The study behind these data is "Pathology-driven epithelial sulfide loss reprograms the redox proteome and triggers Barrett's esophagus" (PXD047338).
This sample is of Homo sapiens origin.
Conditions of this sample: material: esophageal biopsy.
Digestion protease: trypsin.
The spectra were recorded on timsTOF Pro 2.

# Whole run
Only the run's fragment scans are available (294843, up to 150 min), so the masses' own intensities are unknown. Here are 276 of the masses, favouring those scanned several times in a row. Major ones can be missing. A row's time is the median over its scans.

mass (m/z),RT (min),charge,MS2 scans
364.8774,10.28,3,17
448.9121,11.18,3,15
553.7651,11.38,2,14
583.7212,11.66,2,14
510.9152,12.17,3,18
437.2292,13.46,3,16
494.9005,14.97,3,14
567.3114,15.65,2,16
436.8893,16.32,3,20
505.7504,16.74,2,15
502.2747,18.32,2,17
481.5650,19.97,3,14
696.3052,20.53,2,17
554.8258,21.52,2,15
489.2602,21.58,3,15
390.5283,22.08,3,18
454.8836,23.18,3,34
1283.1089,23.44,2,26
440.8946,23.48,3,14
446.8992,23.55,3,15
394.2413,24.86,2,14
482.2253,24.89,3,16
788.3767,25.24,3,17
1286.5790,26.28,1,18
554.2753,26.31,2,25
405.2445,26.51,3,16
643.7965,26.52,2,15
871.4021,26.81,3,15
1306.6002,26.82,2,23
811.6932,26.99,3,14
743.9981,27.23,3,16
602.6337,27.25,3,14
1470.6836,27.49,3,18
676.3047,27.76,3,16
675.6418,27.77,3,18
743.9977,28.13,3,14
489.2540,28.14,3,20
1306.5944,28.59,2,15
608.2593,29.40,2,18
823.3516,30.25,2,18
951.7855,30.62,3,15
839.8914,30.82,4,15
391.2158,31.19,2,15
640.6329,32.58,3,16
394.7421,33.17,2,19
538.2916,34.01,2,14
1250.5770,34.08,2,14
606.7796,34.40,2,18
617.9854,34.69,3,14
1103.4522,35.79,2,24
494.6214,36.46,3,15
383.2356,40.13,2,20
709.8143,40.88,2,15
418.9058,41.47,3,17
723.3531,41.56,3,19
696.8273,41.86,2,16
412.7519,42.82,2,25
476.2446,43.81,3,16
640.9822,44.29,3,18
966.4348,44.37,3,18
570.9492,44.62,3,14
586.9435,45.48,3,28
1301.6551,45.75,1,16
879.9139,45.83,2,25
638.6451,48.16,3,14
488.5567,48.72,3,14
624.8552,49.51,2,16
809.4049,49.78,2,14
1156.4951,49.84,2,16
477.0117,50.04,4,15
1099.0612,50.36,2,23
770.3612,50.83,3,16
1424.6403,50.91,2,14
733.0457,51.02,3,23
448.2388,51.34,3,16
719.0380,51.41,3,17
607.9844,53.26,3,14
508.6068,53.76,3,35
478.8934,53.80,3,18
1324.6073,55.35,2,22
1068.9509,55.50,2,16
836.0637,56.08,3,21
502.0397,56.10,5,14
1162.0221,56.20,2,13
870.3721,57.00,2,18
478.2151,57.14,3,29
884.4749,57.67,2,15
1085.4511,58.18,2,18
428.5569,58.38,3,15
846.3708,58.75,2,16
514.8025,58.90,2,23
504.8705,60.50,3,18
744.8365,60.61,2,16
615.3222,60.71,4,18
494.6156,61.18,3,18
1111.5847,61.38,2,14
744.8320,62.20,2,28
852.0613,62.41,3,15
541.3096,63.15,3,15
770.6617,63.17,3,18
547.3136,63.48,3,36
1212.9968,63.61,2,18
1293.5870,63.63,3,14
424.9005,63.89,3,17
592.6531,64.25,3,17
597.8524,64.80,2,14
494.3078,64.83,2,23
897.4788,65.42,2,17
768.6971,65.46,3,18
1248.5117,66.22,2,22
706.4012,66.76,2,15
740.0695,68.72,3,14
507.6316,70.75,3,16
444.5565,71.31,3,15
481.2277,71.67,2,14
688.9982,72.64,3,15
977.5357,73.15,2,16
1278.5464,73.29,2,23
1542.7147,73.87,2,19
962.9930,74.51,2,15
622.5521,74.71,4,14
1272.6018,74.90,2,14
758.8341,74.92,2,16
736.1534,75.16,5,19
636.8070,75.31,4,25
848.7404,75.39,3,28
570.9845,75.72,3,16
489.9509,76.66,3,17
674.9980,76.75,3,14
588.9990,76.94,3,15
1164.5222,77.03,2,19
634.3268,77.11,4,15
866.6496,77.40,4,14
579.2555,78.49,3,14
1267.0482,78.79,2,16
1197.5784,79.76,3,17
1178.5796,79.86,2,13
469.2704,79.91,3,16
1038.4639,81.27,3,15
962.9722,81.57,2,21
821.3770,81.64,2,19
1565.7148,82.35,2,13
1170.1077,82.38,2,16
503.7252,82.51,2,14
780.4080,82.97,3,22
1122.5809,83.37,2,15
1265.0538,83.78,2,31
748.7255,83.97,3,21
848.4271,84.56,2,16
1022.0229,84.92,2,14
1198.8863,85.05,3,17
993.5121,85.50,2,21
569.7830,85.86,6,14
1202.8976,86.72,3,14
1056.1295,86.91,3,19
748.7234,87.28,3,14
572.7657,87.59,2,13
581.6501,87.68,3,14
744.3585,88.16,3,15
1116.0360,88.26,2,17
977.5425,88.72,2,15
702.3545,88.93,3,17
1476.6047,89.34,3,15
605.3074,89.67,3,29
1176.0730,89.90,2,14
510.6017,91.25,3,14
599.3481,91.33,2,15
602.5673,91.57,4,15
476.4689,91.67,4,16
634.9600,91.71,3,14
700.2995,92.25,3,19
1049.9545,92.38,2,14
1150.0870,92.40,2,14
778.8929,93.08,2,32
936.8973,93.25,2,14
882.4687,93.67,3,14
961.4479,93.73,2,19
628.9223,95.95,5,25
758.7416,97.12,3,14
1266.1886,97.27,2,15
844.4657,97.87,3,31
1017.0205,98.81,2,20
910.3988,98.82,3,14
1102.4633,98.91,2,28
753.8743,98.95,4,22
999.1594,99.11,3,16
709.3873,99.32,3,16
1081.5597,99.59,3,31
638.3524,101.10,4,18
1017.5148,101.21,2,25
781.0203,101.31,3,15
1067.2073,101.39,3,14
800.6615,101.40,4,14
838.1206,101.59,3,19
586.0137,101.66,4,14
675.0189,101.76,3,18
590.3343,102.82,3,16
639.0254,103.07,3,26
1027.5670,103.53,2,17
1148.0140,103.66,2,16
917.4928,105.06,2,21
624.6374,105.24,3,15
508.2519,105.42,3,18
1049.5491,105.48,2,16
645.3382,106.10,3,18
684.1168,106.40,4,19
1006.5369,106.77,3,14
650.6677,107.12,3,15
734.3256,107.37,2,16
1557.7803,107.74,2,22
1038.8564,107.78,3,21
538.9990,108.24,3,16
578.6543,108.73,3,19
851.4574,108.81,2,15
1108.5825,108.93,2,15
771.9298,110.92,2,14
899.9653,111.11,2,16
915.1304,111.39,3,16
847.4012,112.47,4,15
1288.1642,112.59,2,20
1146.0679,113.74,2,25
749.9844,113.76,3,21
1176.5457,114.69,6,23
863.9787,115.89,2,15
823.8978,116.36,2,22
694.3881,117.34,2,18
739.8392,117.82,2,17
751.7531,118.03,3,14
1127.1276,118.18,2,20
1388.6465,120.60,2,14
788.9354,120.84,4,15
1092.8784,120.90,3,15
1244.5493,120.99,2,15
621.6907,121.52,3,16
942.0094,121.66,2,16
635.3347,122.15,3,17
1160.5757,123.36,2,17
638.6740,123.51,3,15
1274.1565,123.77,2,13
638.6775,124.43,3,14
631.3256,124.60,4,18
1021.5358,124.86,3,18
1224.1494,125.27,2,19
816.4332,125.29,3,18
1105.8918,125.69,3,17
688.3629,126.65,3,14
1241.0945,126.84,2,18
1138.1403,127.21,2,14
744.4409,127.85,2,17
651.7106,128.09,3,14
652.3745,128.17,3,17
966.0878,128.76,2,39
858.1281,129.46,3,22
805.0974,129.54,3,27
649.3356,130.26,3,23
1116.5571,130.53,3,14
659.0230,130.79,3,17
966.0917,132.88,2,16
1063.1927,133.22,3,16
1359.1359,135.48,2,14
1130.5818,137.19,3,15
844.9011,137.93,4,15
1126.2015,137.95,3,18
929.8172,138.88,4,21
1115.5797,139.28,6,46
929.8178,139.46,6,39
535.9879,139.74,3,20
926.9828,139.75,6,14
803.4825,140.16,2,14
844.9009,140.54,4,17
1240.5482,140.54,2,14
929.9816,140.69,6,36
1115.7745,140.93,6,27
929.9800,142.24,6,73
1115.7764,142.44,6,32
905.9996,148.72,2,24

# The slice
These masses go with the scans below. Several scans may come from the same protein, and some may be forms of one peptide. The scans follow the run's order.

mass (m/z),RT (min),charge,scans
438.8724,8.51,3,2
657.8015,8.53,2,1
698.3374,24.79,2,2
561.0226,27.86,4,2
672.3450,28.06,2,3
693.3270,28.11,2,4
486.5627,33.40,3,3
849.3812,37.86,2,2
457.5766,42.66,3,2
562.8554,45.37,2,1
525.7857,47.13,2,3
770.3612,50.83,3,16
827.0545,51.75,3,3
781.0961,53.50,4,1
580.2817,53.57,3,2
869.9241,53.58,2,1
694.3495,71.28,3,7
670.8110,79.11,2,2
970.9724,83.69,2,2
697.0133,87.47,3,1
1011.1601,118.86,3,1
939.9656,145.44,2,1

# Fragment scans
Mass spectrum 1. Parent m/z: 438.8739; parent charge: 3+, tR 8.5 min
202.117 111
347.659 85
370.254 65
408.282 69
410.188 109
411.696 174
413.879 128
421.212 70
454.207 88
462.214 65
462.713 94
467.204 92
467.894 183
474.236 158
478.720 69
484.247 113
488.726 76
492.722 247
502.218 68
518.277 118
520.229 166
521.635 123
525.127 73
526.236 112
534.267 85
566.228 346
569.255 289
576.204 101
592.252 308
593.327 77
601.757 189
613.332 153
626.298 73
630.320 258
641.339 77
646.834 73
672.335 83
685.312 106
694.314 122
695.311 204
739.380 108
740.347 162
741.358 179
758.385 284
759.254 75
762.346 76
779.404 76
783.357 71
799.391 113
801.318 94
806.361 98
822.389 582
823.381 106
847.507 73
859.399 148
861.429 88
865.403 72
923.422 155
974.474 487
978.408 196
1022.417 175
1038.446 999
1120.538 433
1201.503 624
Suggested sequence: IYDTQKEM[+15.9949]DR
Confidence in the match: near certain, 99%
Other contenders: n/a
Matched peaks: 347.66: y5^2, 411.70: y6^2, 462.21: y7^2, 566.23: y4, 592.25: y9-18^2, 630.32: y5-64, 694.31: y5, 822.39: y6, 923.42: y7, 1038.45: y8, 1201.50: y9

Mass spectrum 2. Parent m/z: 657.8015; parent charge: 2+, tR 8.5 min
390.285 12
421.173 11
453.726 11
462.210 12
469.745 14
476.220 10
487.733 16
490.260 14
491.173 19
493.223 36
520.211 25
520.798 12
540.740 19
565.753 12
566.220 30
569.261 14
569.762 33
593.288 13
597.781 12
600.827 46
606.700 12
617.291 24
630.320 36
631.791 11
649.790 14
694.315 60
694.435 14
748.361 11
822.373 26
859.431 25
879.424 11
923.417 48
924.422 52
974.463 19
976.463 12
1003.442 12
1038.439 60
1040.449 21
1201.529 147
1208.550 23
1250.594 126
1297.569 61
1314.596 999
The same neutral mass as scan 1, at another charge and at about the same time. The peaks in common include that scan's y4, y5, y6, y7, y7^2, y8 and y9.
Suggested sequence: IYDTQKEM[+15.9949]DR
Confidence in the match: near certain, 99%
Other contenders: n/a
Matched peaks: 462.21: y7^2, 493.22: b4, 566.22: y4, 630.32: y5-64, 694.32: y5, 822.37: y6, 923.42: y7, 924.42: y7 iso1, 1038.44: y8, 1201.53: y9, 1314.60: precursor

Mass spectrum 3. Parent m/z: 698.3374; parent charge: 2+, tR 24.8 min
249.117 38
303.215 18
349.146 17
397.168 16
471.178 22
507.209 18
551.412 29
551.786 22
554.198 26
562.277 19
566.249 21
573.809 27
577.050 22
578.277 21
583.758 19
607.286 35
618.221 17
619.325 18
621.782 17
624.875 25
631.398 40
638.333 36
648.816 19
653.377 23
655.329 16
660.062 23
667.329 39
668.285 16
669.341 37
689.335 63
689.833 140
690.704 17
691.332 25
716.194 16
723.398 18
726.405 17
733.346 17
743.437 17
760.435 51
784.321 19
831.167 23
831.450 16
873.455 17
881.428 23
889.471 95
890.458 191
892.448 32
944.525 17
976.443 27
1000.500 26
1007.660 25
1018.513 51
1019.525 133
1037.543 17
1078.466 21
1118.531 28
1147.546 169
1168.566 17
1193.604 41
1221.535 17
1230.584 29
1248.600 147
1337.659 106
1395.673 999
Suggested sequence: FTEEEEQLSRK
Confidence in the match: near certain, 99%
Other contenders: n/a
Matched peaks: 303.22: y2, 507.21: b4, 631.40: y5, 689.34: precursor-18^2, 689.83: precursor-17^2, 760.44: y6, 889.47: y7, 1000.50: y8-18, 1018.51: y8, 1147.55: y9, 1230.58: y10-18, 1248.60: y10, 1395.67: precursor

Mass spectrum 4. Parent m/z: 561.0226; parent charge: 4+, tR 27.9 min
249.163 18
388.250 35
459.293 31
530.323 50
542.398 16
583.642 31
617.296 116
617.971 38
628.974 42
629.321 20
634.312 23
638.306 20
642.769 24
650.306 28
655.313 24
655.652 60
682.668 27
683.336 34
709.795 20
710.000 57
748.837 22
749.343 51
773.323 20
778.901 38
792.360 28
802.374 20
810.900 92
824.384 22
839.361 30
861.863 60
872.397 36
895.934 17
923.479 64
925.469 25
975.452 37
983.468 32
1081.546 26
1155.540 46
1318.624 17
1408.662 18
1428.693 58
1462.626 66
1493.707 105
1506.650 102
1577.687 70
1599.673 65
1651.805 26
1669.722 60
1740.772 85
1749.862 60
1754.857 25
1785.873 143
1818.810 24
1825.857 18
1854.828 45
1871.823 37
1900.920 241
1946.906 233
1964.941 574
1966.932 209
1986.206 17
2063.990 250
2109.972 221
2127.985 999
Compared with scan 1, the neutral mass is about 926.46 Da heavier. Moved by the same mass, divided by the ion's charge: scan 1's y5^2 to 810.90 (y14^2 here), y8 to 1964.94 (y17 here), y9 to 2127.99 (y18 here).
Suggested sequence: IYDTQKEM[+15.9949]DREASQAALQK
Confidence in the match: near certain, 99%
Other contenders: n/a
Matched peaks: 249.16: a2, 388.25: y3, 459.29: y4, 530.32: y5, 617.30: y16^3, 655.65: y17^3, 710.00: y18^3, 748.84: b12^2, 778.90: y14-64^2, 792.36: b13^2, 810.90: y14^2, 925.47: y16^2, 975.45: b17-17^2, 1946.91: y17-18, 1964.94: y17, 1966.93: b17, 2063.99: y18-64, 2109.97: y18-18, 2127.99: y18

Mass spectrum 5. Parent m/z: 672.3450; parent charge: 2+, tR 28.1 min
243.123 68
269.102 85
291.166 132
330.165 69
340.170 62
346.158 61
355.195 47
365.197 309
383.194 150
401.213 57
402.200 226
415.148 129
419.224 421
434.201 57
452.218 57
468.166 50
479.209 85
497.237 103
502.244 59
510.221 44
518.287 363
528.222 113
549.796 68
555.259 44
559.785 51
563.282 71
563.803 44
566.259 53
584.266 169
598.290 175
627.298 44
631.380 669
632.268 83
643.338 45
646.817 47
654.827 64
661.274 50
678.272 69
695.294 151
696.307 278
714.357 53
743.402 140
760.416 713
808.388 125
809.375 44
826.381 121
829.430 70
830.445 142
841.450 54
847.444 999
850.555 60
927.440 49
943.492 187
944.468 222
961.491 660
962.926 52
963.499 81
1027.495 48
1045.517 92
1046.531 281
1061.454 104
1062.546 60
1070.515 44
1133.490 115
Suggested sequence: [-18.0106]-EVATNSELVQSGK
Confidence in the match: likely, 75%
Other contenders: other (long shot, 25%)
Matched peaks: 291.17: y3, 330.17: int SEL, 355.20: a4, 383.19: b4, 401.21: y4-18, 402.20: y4-17, 419.22: y4, 497.24: b5, 518.29: y5, 566.26: b6-18, 584.27: b6, 631.38: y6, 695.29: b7-18, 743.40: y7-17, 760.42: y7, 808.39: b8-18, 809.38: b8-17, 826.38: b8, 829.43: y8-18, 847.44: y8, 943.49: y9-18, 944.47: y9-17, 961.49: y9, 1045.52: y10-17, 1062.55: y10

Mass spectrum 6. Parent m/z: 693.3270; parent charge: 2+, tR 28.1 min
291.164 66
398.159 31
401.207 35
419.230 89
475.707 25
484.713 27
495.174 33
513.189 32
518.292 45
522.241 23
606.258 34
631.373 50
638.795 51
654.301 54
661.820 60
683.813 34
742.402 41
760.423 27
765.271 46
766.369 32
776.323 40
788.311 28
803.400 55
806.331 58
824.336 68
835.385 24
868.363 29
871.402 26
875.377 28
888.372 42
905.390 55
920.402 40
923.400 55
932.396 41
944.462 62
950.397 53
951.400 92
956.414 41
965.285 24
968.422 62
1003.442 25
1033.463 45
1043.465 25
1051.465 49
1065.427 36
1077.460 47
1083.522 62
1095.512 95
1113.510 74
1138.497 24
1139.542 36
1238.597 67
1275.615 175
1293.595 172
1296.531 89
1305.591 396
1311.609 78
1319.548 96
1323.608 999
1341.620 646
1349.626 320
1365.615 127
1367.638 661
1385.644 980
Suggested sequence: EVATNSELVQSGK with an aluminium ion in place of three protons (+23.958 Da); the site is not settled
Confidence in the match: toss-up, 40%
Other contenders: other (toss-up, 60%)
Matched peaks: 291.16: y3, 401.21: b4, 419.23: y4, 484.71: y9-17^2, 518.29: y5, 631.37: y6, 766.37: y7-18, 868.36: b8, 871.40: y8, 950.40: b9-17, 968.42: y9-17, 1077.46: b10-18, 1139.54: y11-18, 1238.60: y12-18, 1385.64: precursor

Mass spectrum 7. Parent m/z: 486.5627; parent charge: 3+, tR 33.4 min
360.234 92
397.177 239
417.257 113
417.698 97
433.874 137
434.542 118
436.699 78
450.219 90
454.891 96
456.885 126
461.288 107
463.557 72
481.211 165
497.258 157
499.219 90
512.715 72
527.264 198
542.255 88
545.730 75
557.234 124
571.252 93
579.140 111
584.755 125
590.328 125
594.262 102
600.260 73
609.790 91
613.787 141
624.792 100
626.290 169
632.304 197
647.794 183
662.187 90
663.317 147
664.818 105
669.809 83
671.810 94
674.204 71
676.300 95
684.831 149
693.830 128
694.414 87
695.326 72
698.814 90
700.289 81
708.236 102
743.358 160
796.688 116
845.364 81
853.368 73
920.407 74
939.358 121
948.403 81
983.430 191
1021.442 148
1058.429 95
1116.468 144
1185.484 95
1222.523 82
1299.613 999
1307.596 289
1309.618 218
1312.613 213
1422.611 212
Suggested sequence: ASLENSLEETKGR and an aluminium ion in place of three protons (+23.958 Da), position not fixed by the fragments
Confidence in the match: very likely, 90%
Other contenders: n/a
Matched peaks: 360.23: y3, 461.29: y4, 584.76: y10-18^2, 590.33: y5, 613.79: b11^2, 684.83: y12-18^2, 693.83: y12^2, 1299.61: y11

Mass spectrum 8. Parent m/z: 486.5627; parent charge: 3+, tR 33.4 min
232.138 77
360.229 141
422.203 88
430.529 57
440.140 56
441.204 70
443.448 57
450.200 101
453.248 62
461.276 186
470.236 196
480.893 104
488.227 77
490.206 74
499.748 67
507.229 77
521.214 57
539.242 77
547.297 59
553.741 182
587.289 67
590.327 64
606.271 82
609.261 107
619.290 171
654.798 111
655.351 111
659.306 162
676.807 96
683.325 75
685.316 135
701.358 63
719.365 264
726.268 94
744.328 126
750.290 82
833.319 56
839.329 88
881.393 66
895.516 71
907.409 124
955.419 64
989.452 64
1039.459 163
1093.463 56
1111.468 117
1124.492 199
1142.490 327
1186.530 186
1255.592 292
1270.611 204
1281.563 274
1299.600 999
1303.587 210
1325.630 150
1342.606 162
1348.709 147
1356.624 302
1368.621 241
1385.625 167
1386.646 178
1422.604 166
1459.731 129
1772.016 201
Same precursor as scan 7 and at about the same time. A modification may sit on another residue here, which would move the fragments between the two sites. The peaks in common include scan 7's y3, y4, y5 and y11.
Suggested sequence: ASLENSLEETKGR with an aluminium ion in place of three protons (+23.958 Da) (unlocalised)
Confidence in the match: very likely, 90%
Other contenders: n/a
Matched peaks: 232.14: y2, 360.23: y3, 461.28: y4, 480.89: precursor-17^3, 590.33: y5, 685.32: y12-17^2, 701.36: y6-18, 719.37: y6, 1186.53: y10, 1299.60: y11, 1368.62: y12-18, 1386.65: y12

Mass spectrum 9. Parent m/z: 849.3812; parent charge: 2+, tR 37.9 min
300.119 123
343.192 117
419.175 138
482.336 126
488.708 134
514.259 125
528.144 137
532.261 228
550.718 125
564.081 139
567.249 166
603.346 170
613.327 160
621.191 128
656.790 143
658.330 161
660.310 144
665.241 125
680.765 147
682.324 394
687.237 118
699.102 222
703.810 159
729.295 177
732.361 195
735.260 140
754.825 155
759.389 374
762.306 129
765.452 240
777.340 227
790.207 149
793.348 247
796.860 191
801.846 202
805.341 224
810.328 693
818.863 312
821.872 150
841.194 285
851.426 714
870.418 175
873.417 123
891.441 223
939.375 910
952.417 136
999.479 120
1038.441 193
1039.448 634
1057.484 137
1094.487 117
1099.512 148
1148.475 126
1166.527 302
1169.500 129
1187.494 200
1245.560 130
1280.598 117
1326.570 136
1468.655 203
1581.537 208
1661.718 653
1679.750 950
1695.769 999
Suggested sequence: ETSTLQVEQN[+0.9840]GDYGR
Confidence in the match: likely, 70%
Other contenders: other (long shot, 30%)
Matched peaks: 300.12: b3-18, 419.18: b4, 514.26: b5-18, 532.26: b5, 567.25: y5, 660.31: b6, 665.24: y6-17, 759.39: b7, 810.33: y7, 870.42: b8-18, 939.38: y8, 999.48: b9-17, 1038.44: y9, 1148.48: y10-18, 1166.53: y10

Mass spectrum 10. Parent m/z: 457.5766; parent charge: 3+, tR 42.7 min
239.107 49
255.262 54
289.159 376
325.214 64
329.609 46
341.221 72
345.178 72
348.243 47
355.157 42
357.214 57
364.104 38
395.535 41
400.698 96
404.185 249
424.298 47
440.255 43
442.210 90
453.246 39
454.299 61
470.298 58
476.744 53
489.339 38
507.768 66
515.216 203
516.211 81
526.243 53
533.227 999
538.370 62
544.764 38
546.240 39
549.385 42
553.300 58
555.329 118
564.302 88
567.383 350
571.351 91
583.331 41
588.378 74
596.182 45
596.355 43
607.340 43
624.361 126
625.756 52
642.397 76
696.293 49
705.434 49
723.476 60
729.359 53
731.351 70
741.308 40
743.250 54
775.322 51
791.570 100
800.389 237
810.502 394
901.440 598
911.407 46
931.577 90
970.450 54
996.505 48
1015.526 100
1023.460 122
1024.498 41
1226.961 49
Suggested sequence: AGARVRNIEDGGR
Confidence in the match: very likely, 90%
Other contenders: n/a
Matched peaks: 289.16: y3, 404.19: y4, 515.22: y5-18, 516.21: y5-17, 533.23: y5, 1015.53: y9

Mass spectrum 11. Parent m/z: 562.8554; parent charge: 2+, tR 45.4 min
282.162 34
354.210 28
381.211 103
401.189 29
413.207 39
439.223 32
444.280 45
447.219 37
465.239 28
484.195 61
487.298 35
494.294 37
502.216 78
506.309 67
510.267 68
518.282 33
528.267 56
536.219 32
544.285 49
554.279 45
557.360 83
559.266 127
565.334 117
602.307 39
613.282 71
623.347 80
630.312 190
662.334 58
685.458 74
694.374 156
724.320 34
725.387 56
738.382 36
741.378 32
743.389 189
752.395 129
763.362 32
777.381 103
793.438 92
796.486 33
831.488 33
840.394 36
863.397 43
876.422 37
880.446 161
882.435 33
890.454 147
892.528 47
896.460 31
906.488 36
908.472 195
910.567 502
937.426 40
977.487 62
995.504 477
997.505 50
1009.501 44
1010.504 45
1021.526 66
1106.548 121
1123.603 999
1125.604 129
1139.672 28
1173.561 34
Suggested sequence: ITPQKLPSLK
Confidence in the match: very likely, 90%
Other contenders: n/a
Matched peaks: 444.28: y4, 506.31: y9^2, 557.36: y5, 685.46: y6, 796.49: y7-17, 910.57: y8
Further peaks fit a co-eluting peptide: KSDVEAIFSK, 2+, precursor 562.30. Ions: 381.21: y3, 494.29: y4, 559.27: b5, 565.33: y5, 694.37: y6, 743.39: b7, 793.44: y7, 890.45: b8, 908.47: y8, 977.49: b9, 995.50: y9

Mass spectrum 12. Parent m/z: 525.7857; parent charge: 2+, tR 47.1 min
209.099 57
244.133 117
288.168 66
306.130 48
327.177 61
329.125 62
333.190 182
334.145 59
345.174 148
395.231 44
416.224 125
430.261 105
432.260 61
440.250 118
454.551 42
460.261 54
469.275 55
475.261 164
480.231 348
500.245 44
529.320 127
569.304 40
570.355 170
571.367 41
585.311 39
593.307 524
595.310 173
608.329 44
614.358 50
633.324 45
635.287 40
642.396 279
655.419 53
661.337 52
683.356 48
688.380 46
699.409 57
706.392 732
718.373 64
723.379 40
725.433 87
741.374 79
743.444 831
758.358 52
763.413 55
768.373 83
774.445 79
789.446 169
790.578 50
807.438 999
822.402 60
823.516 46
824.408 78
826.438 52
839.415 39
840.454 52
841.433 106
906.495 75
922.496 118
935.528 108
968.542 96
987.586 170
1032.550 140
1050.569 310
Suggested sequence: DKTIIM[+15.9949]WK
Confidence in the match: near certain, 99%
Other contenders: n/a
Matched peaks: 333.19: y2, 345.17: b3, 416.22: y3-64, 440.25: b4-18, 593.31: y4, 642.40: y5-64, 706.39: y5, 718.37: b6, 743.44: y6-64, 807.44: y6, 840.45: b7-64, 935.53: y7

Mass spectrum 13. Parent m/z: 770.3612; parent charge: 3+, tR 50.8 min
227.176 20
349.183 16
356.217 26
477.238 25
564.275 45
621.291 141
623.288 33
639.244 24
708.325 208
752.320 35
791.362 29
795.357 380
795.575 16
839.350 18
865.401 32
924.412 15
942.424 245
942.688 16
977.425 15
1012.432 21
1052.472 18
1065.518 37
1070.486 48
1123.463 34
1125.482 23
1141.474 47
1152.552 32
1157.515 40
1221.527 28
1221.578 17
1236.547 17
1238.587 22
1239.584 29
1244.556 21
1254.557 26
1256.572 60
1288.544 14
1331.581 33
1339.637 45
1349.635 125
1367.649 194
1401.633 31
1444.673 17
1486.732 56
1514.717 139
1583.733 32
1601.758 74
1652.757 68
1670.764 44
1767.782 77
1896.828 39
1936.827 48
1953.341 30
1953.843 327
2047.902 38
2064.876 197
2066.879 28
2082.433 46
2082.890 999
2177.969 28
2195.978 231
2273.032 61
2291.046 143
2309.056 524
Suggested sequence: LLEGEDAHLSSSQFSSGSQSSR
Confidence in the match: near certain, 99%
Other contenders: n/a
Matched peaks: 227.18: b2, 349.18: y3, 356.22: b3, 477.24: y4, 564.28: y5, 621.29: y6, 708.33: y7, 791.36: y15^2, 795.36: y8, 865.40: b8, 924.41: y9-18, 942.42: y9, 977.43: y19^2, 1052.47: y10-18, 1065.52: b10, 1070.49: y10, 1152.55: b11, 1157.52: y11, 1221.58: b12-18, 1239.58: b12, 1244.56: y12, 1331.58: y13, 1339.64: a13, 1349.64: b13-18, 1367.65: b13, 1444.67: y14, 1514.72: b14, 1583.73: b15-18, 1601.76: b15, 1652.76: y16, 1670.76: b16-18, 1767.78: y17, 1896.83: y18, 1936.83: y19-17, 1953.84: y19, 2047.90: b20, 2064.88: y20-18, 2082.89: y20, 2177.97: y21-18, 2195.98: y21, 2309.06: precursor

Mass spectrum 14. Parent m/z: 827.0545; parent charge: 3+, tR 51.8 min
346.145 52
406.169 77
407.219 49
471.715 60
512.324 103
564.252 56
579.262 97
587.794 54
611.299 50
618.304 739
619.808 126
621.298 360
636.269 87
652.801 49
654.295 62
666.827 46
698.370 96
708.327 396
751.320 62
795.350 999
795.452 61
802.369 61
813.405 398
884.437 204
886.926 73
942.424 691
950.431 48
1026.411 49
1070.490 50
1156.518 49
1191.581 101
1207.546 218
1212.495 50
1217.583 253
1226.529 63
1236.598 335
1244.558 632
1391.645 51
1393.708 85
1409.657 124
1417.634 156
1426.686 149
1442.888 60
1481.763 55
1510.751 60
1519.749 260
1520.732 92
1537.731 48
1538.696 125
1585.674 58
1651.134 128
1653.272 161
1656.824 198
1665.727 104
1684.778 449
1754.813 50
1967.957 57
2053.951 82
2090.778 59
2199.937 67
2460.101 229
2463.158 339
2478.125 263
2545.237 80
Suggested sequence: no peptide assigned

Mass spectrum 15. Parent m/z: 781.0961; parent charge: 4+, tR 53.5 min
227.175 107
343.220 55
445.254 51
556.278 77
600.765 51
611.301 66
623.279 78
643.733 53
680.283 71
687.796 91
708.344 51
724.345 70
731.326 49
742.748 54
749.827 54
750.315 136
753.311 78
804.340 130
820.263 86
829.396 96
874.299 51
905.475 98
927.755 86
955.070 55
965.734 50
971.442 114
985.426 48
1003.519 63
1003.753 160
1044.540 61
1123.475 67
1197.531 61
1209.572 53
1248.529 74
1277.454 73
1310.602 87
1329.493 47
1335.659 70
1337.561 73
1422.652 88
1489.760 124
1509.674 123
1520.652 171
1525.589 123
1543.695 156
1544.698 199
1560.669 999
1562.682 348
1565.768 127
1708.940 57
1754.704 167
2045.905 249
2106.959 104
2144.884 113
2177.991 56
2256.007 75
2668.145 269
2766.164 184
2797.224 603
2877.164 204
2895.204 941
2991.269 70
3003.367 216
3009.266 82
Suggested sequence: LLEGEDAHLSSSQFSSGSQSSRDVTS[+79.9663]SSR
Confidence in the match: long shot, 15%
Other contenders: LLEGEDAHLSSSQFSSGS[+79.9663]QSSRDVTSSSR (long shot, 10%); LLEGEDAHLSSSQFSSGSQSSRDVTSS[+79.9663]SR (long shot, 10%); LLEGEDAHLSSSQFSSGSQSSRDVTSSS[+79.9663]R (long shot, 10%); other (toss-up, 55%)
The fragments leave the site open.
Matched peaks under the best match: 227.18: b2, 611.30: b12-18^2, 680.28: y12-17^2, 804.34: y15^2, 965.73: y27^3, 985.43: y18^2, 1197.53: y22^2, 1422.65: y14-98, 1509.67: y15-98, 1520.65: y14, 1754.70: y16, 2045.91: y20-98, 2668.15: y26-98, 2766.16: y26, 2797.22: y27-98, 2877.16: y27-18, 2895.20: y27, 2991.27: y28-17

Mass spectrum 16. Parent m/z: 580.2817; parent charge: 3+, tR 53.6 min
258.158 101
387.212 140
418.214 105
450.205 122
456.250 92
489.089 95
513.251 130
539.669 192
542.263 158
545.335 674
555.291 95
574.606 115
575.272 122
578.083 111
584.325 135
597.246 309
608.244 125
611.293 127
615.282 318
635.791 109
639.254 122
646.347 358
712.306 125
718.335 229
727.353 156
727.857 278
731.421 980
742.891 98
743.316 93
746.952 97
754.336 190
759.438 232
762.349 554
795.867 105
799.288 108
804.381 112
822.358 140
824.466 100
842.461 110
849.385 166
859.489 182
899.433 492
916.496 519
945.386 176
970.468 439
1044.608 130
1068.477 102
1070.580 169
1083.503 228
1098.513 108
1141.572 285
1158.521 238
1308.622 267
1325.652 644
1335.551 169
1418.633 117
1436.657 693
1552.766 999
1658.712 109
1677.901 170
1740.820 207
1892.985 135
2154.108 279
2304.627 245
Suggested sequence: WVQQNIAHFGGNPDR
Confidence in the match: near certain, 99%
Other contenders: n/a
Matched peaks: 258.16: a2, 450.21: y8^2, 542.26: b4, 574.61: precursor-17^3, 611.29: b11-17^2, 615.28: y6, 718.34: y13-18^2, 727.35: y13^2, 762.35: y7, 970.47: y9, 1308.62: y12-17, 1325.65: y12, 1436.66: y13-17, 1552.77: y14

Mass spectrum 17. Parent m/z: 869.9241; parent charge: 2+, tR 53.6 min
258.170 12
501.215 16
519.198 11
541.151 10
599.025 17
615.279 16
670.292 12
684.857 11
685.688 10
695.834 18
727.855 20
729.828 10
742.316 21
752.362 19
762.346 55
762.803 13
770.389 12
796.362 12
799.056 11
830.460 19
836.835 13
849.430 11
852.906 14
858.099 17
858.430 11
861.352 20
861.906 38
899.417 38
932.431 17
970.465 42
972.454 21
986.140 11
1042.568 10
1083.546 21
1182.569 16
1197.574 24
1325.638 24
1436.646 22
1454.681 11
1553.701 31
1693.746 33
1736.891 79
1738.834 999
The same neutral mass as scan 16, in a different charge state and at about the same time. Recurring here: scan 16's y6, y7, y9 and y12.
Suggested sequence: WVQQNIAHFGGNPDR
Confidence in the match: very likely, 90%
Other contenders: n/a
Matched peaks: 615.28: y6, 752.36: b6-17, 762.35: y7, 899.42: y8, 970.47: y9, 1083.55: y10, 1197.57: y11, 1325.64: y12, 1436.65: y13-17, 1738.83: precursor

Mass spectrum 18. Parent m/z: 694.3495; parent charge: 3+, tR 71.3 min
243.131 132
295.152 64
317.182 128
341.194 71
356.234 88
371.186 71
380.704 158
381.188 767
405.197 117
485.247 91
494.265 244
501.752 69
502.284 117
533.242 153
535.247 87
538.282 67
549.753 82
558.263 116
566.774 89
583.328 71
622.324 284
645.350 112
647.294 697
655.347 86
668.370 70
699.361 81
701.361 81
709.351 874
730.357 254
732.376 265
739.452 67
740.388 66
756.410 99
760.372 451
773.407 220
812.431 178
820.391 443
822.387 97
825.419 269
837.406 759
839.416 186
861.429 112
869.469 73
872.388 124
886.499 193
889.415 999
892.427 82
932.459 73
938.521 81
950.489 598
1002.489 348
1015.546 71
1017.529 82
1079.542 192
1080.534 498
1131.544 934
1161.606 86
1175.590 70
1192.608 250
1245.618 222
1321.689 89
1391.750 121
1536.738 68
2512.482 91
Suggested sequence: RTM[+15.9949]QNLEIELQSQLSM[+15.9949]K
Confidence in the match: near certain, 99%
Other contenders: n/a
Matched peaks: 243.13: int LE, 317.18: y3-64, 341.19: b3-64, 405.20: b3, 494.27: y4, 501.75: b8^2, 533.24: b4, 622.32: y5, 645.35: y6-64, 647.29: b5, 709.35: y6, 730.36: b12^2, 732.38: a6, 760.37: b6, 773.41: y7-64, 820.39: y7-17, 825.42: b7-64, 837.41: y7, 872.39: b7-17, 886.50: y8-64, 889.42: b7, 950.49: y8, 1002.49: b8, 1079.54: y9, 1131.54: b9, 1175.59: y10-17, 1192.61: y10, 1321.69: y11

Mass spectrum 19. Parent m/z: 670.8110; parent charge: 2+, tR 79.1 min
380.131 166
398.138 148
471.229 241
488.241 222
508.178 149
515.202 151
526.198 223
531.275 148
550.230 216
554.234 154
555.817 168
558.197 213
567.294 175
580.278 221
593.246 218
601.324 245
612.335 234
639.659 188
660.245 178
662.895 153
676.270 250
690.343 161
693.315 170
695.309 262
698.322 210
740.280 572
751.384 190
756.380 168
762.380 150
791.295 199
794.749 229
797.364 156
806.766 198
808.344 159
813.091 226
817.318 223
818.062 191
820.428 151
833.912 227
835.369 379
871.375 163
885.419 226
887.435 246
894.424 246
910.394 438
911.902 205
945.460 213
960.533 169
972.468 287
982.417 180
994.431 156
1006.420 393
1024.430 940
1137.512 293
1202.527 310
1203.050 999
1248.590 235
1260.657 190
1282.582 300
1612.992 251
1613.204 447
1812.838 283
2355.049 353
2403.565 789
Suggested sequence: M[+15.9949]FGSSVDLGNLGQ
Confidence in the match: near certain, 99%
Other contenders: n/a
Matched peaks: 488.24: y5, 508.18: b5-18, 601.32: y6, 740.28: b7, 885.42: y9-17, 910.39: b9, 1006.42: b10-18, 1024.43: b10, 1137.51: b11

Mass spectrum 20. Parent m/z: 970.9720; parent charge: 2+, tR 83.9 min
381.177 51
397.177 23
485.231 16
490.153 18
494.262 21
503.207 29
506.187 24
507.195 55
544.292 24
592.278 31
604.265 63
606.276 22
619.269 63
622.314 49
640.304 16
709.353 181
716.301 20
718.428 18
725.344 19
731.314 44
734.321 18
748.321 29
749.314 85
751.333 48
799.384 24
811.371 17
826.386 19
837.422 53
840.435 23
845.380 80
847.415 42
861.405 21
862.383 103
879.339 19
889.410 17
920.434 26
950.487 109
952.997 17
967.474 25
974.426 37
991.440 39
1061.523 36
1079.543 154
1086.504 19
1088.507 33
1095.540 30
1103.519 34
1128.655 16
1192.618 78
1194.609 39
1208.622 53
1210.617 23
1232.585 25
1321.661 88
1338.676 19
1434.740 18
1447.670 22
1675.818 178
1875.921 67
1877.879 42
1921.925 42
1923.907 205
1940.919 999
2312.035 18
Relative to scan 18, the neutral mass is about 140.10 Da lighter. The peaks in common include scan 18's y4, y5, y6, y7, y8, y9, y10 and y11. Shifted by that mass: scan 18's b5 to 507.20 (b4 here), b7 to 749.31 (b6 here), b8 to 862.38 (b7 here), b9 to 991.44 (b8 here).
Suggested sequence: TM[+31.9898]QNLEIELQSQLSM[+15.9949]K
Confidence in the match: very likely, 85%
Other contenders: other (long shot, 15%)
Matched peaks: 381.18: y3, 485.23: int QNLE, 490.15: b4-17, 494.26: y4, 507.20: b4, 622.31: y5, 709.35: y6, 731.31: b6-18, 749.31: b6, 837.42: y7, 845.38: b7-17, 862.38: b7, 920.43: y15^2, 950.49: y8, 974.43: b8-17, 991.44: b8, 1061.52: y9-18, 1079.54: y9, 1086.50: b9-18, 1192.62: y10, 1232.59: b10, 1321.66: y11, 1434.74: y12, 1447.67: b12, 1940.92: precursor

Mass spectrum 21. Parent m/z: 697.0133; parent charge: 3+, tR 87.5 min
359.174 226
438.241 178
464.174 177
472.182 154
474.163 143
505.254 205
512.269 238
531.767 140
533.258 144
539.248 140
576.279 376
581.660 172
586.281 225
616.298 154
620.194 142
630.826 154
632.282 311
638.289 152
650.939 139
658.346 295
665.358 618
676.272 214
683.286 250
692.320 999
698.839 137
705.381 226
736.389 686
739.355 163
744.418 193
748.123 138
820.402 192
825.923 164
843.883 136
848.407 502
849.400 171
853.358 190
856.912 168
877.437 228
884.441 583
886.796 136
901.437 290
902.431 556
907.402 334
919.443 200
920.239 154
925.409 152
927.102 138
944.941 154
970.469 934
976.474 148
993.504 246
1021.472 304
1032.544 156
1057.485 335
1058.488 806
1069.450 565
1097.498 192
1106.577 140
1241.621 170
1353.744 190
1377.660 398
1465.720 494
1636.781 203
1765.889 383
Suggested sequence: VTIAQGYDALSSM[+15.9949]ANIAGYK
Confidence in the match: very likely, 90%
Other contenders: n/a
Matched peaks: 438.24: y4, 464.17: int QGYD, 665.36: y6, 736.39: y7, 843.88: y16-18^2, 848.41: b8, 901.44: b9-18, 902.43: b9-17, 919.44: b9, 944.94: y18^2, 970.47: y9, 1032.54: b10, 1057.49: y10, 1106.58: y11-64, 1241.62: y12

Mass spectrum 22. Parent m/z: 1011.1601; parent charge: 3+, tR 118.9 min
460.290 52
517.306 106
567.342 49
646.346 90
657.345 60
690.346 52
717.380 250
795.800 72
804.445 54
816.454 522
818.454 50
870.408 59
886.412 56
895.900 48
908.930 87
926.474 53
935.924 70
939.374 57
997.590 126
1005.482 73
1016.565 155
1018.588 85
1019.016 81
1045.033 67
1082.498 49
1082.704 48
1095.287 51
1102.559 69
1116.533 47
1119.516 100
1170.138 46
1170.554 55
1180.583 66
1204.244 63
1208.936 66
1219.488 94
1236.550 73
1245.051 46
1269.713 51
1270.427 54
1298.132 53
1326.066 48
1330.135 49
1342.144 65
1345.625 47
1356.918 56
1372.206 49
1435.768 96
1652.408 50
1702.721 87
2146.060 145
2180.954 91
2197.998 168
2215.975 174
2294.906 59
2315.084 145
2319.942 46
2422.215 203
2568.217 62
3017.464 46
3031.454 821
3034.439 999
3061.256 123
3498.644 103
Suggested sequence: EYGM[+15.9949]IYLGKDTN[+0.9840]GENIAESLVAEGLATR
Confidence in the match: likely, 65%
Other contenders: EYGM[+15.9949]IYLGKDTNGEN[+0.9840]IAESLVAEGLATR (long shot, 20%); other (long shot, 15%)
The fragments leave the site open.
Matched peaks under the best match: 460.29: y4, 517.31: y5, 646.35: y6, 717.38: y7, 816.45: y8, 886.41: b7, 1005.48: precursor-17^3, 1016.57: y10, 1045.03: y20^2, 1702.72: b15, 2146.06: y21, 2198.00: b20-18, 2215.98: b20, 2315.08: b21, 2422.22: y23, 3031.45: precursor

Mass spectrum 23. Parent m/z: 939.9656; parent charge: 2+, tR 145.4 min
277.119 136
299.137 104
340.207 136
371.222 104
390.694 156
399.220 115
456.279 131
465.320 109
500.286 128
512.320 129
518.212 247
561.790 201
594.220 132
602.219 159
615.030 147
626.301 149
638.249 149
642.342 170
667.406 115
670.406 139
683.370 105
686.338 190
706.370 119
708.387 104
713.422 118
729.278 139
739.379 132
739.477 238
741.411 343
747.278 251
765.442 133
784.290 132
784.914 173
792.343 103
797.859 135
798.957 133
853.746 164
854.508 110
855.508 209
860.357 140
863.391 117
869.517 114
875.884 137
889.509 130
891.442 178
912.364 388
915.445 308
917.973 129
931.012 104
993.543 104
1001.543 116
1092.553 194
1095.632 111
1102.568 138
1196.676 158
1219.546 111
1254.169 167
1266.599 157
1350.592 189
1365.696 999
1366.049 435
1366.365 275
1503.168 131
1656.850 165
Suggested sequence: VADILTQLLQTDDSAEF
Confidence in the match: very likely, 90%
Other contenders: n/a
Matched peaks: 277.12: y2-18, 399.22: b4, 741.41: b7, 784.29: y7, 854.51: b8, 912.36: y8, 1095.63: b10, 1196.68: b11, 1266.60: y11, 1350.59: y12-17

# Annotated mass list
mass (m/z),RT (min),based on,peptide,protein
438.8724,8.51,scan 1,IYDTQKEM[+15.9949]DR,CES2
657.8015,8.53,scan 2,IYDTQKEM[+15.9949]DR,CES2
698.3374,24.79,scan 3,FTEEEEQLSRK,CES2
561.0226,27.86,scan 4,IYDTQKEM[+15.9949]DREASQAALQK,CES2
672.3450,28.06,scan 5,[-18.0106]-EVATNSELVQSGK (uncertain),"KRT14 (or a close relative), a contaminant, if the peptide is right"
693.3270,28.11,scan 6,"EVATNSELVQSGK plus an aluminium ion in place of three protons (+23.958 Da), site not determined (only a guess)","KRT14 (or a close relative), a contaminant, if the peptide is right"
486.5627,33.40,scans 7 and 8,ASLENSLEETKGR + an aluminium ion in place of three protons (+23.958 Da) (site open),"KRT14 (or a close relative), a contaminant"
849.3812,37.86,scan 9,ETSTLQVEQN[+0.9840]GDYGR (uncertain),"LARP4, if the peptide is right"
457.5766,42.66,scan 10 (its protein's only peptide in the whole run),AGARVRNIEDGGR,TOPORS (rests on one peptide)
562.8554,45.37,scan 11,ITPQKLPSLK,AP3M1
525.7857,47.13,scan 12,DKTIIM[+15.9949]WK,RACK1
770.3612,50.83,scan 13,LLEGEDAHLSSSQFSSGSQSSR,"KRT14 (or a close relative), a contaminant"
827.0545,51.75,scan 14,no label,-
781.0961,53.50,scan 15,LLEGEDAHLSSSQFSSGSQSSRDVTS[+79.9663]SSR (only a guess),"KRT14 (or a close relative), a contaminant, if the peptide is right"
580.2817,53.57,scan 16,WVQQNIAHFGGNPDR,CES2
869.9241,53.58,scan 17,WVQQNIAHFGGNPDR,CES2
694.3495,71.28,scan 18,RTM[+15.9949]QNLEIELQSQLSM[+15.9949]K,"KRT14 (or a close relative), a contaminant"
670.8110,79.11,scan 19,M[+15.9949]FGSSVDLGNLGQ,PRKAR2A
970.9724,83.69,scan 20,TM[+31.9898]QNLEIELQSQLSM[+15.9949]K,"KRT14 (or a close relative), a contaminant"
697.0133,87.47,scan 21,VTIAQGYDALSSM[+15.9949]ANIAGYK,NNT
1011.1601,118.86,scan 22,EYGM[+15.9949]IYLGKDTN[+0.9840]GENIAESLVAEGLATR (site uncertain),SND1
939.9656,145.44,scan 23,VADILTQLLQTDDSAEF,API5

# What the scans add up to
- Scans 1, 2, 3, 4, 16 and 17: 4 peptides of Cocaine esterase (CES2, O00748). These scans cover residues 207-221, 356-374 and 476-486 of its 559 residues.
- Scans 7, 8, 13, 18 and 20: 4 peptides of Keratin, type I cytoskeletal 14 (KRT14, P02533), a common contaminant. These scans cover residues 336-365 and 418-439 of its 472 residues. 1 of the peptides could also come from a close relative. Scans 5, 6 and 15 may belong here too.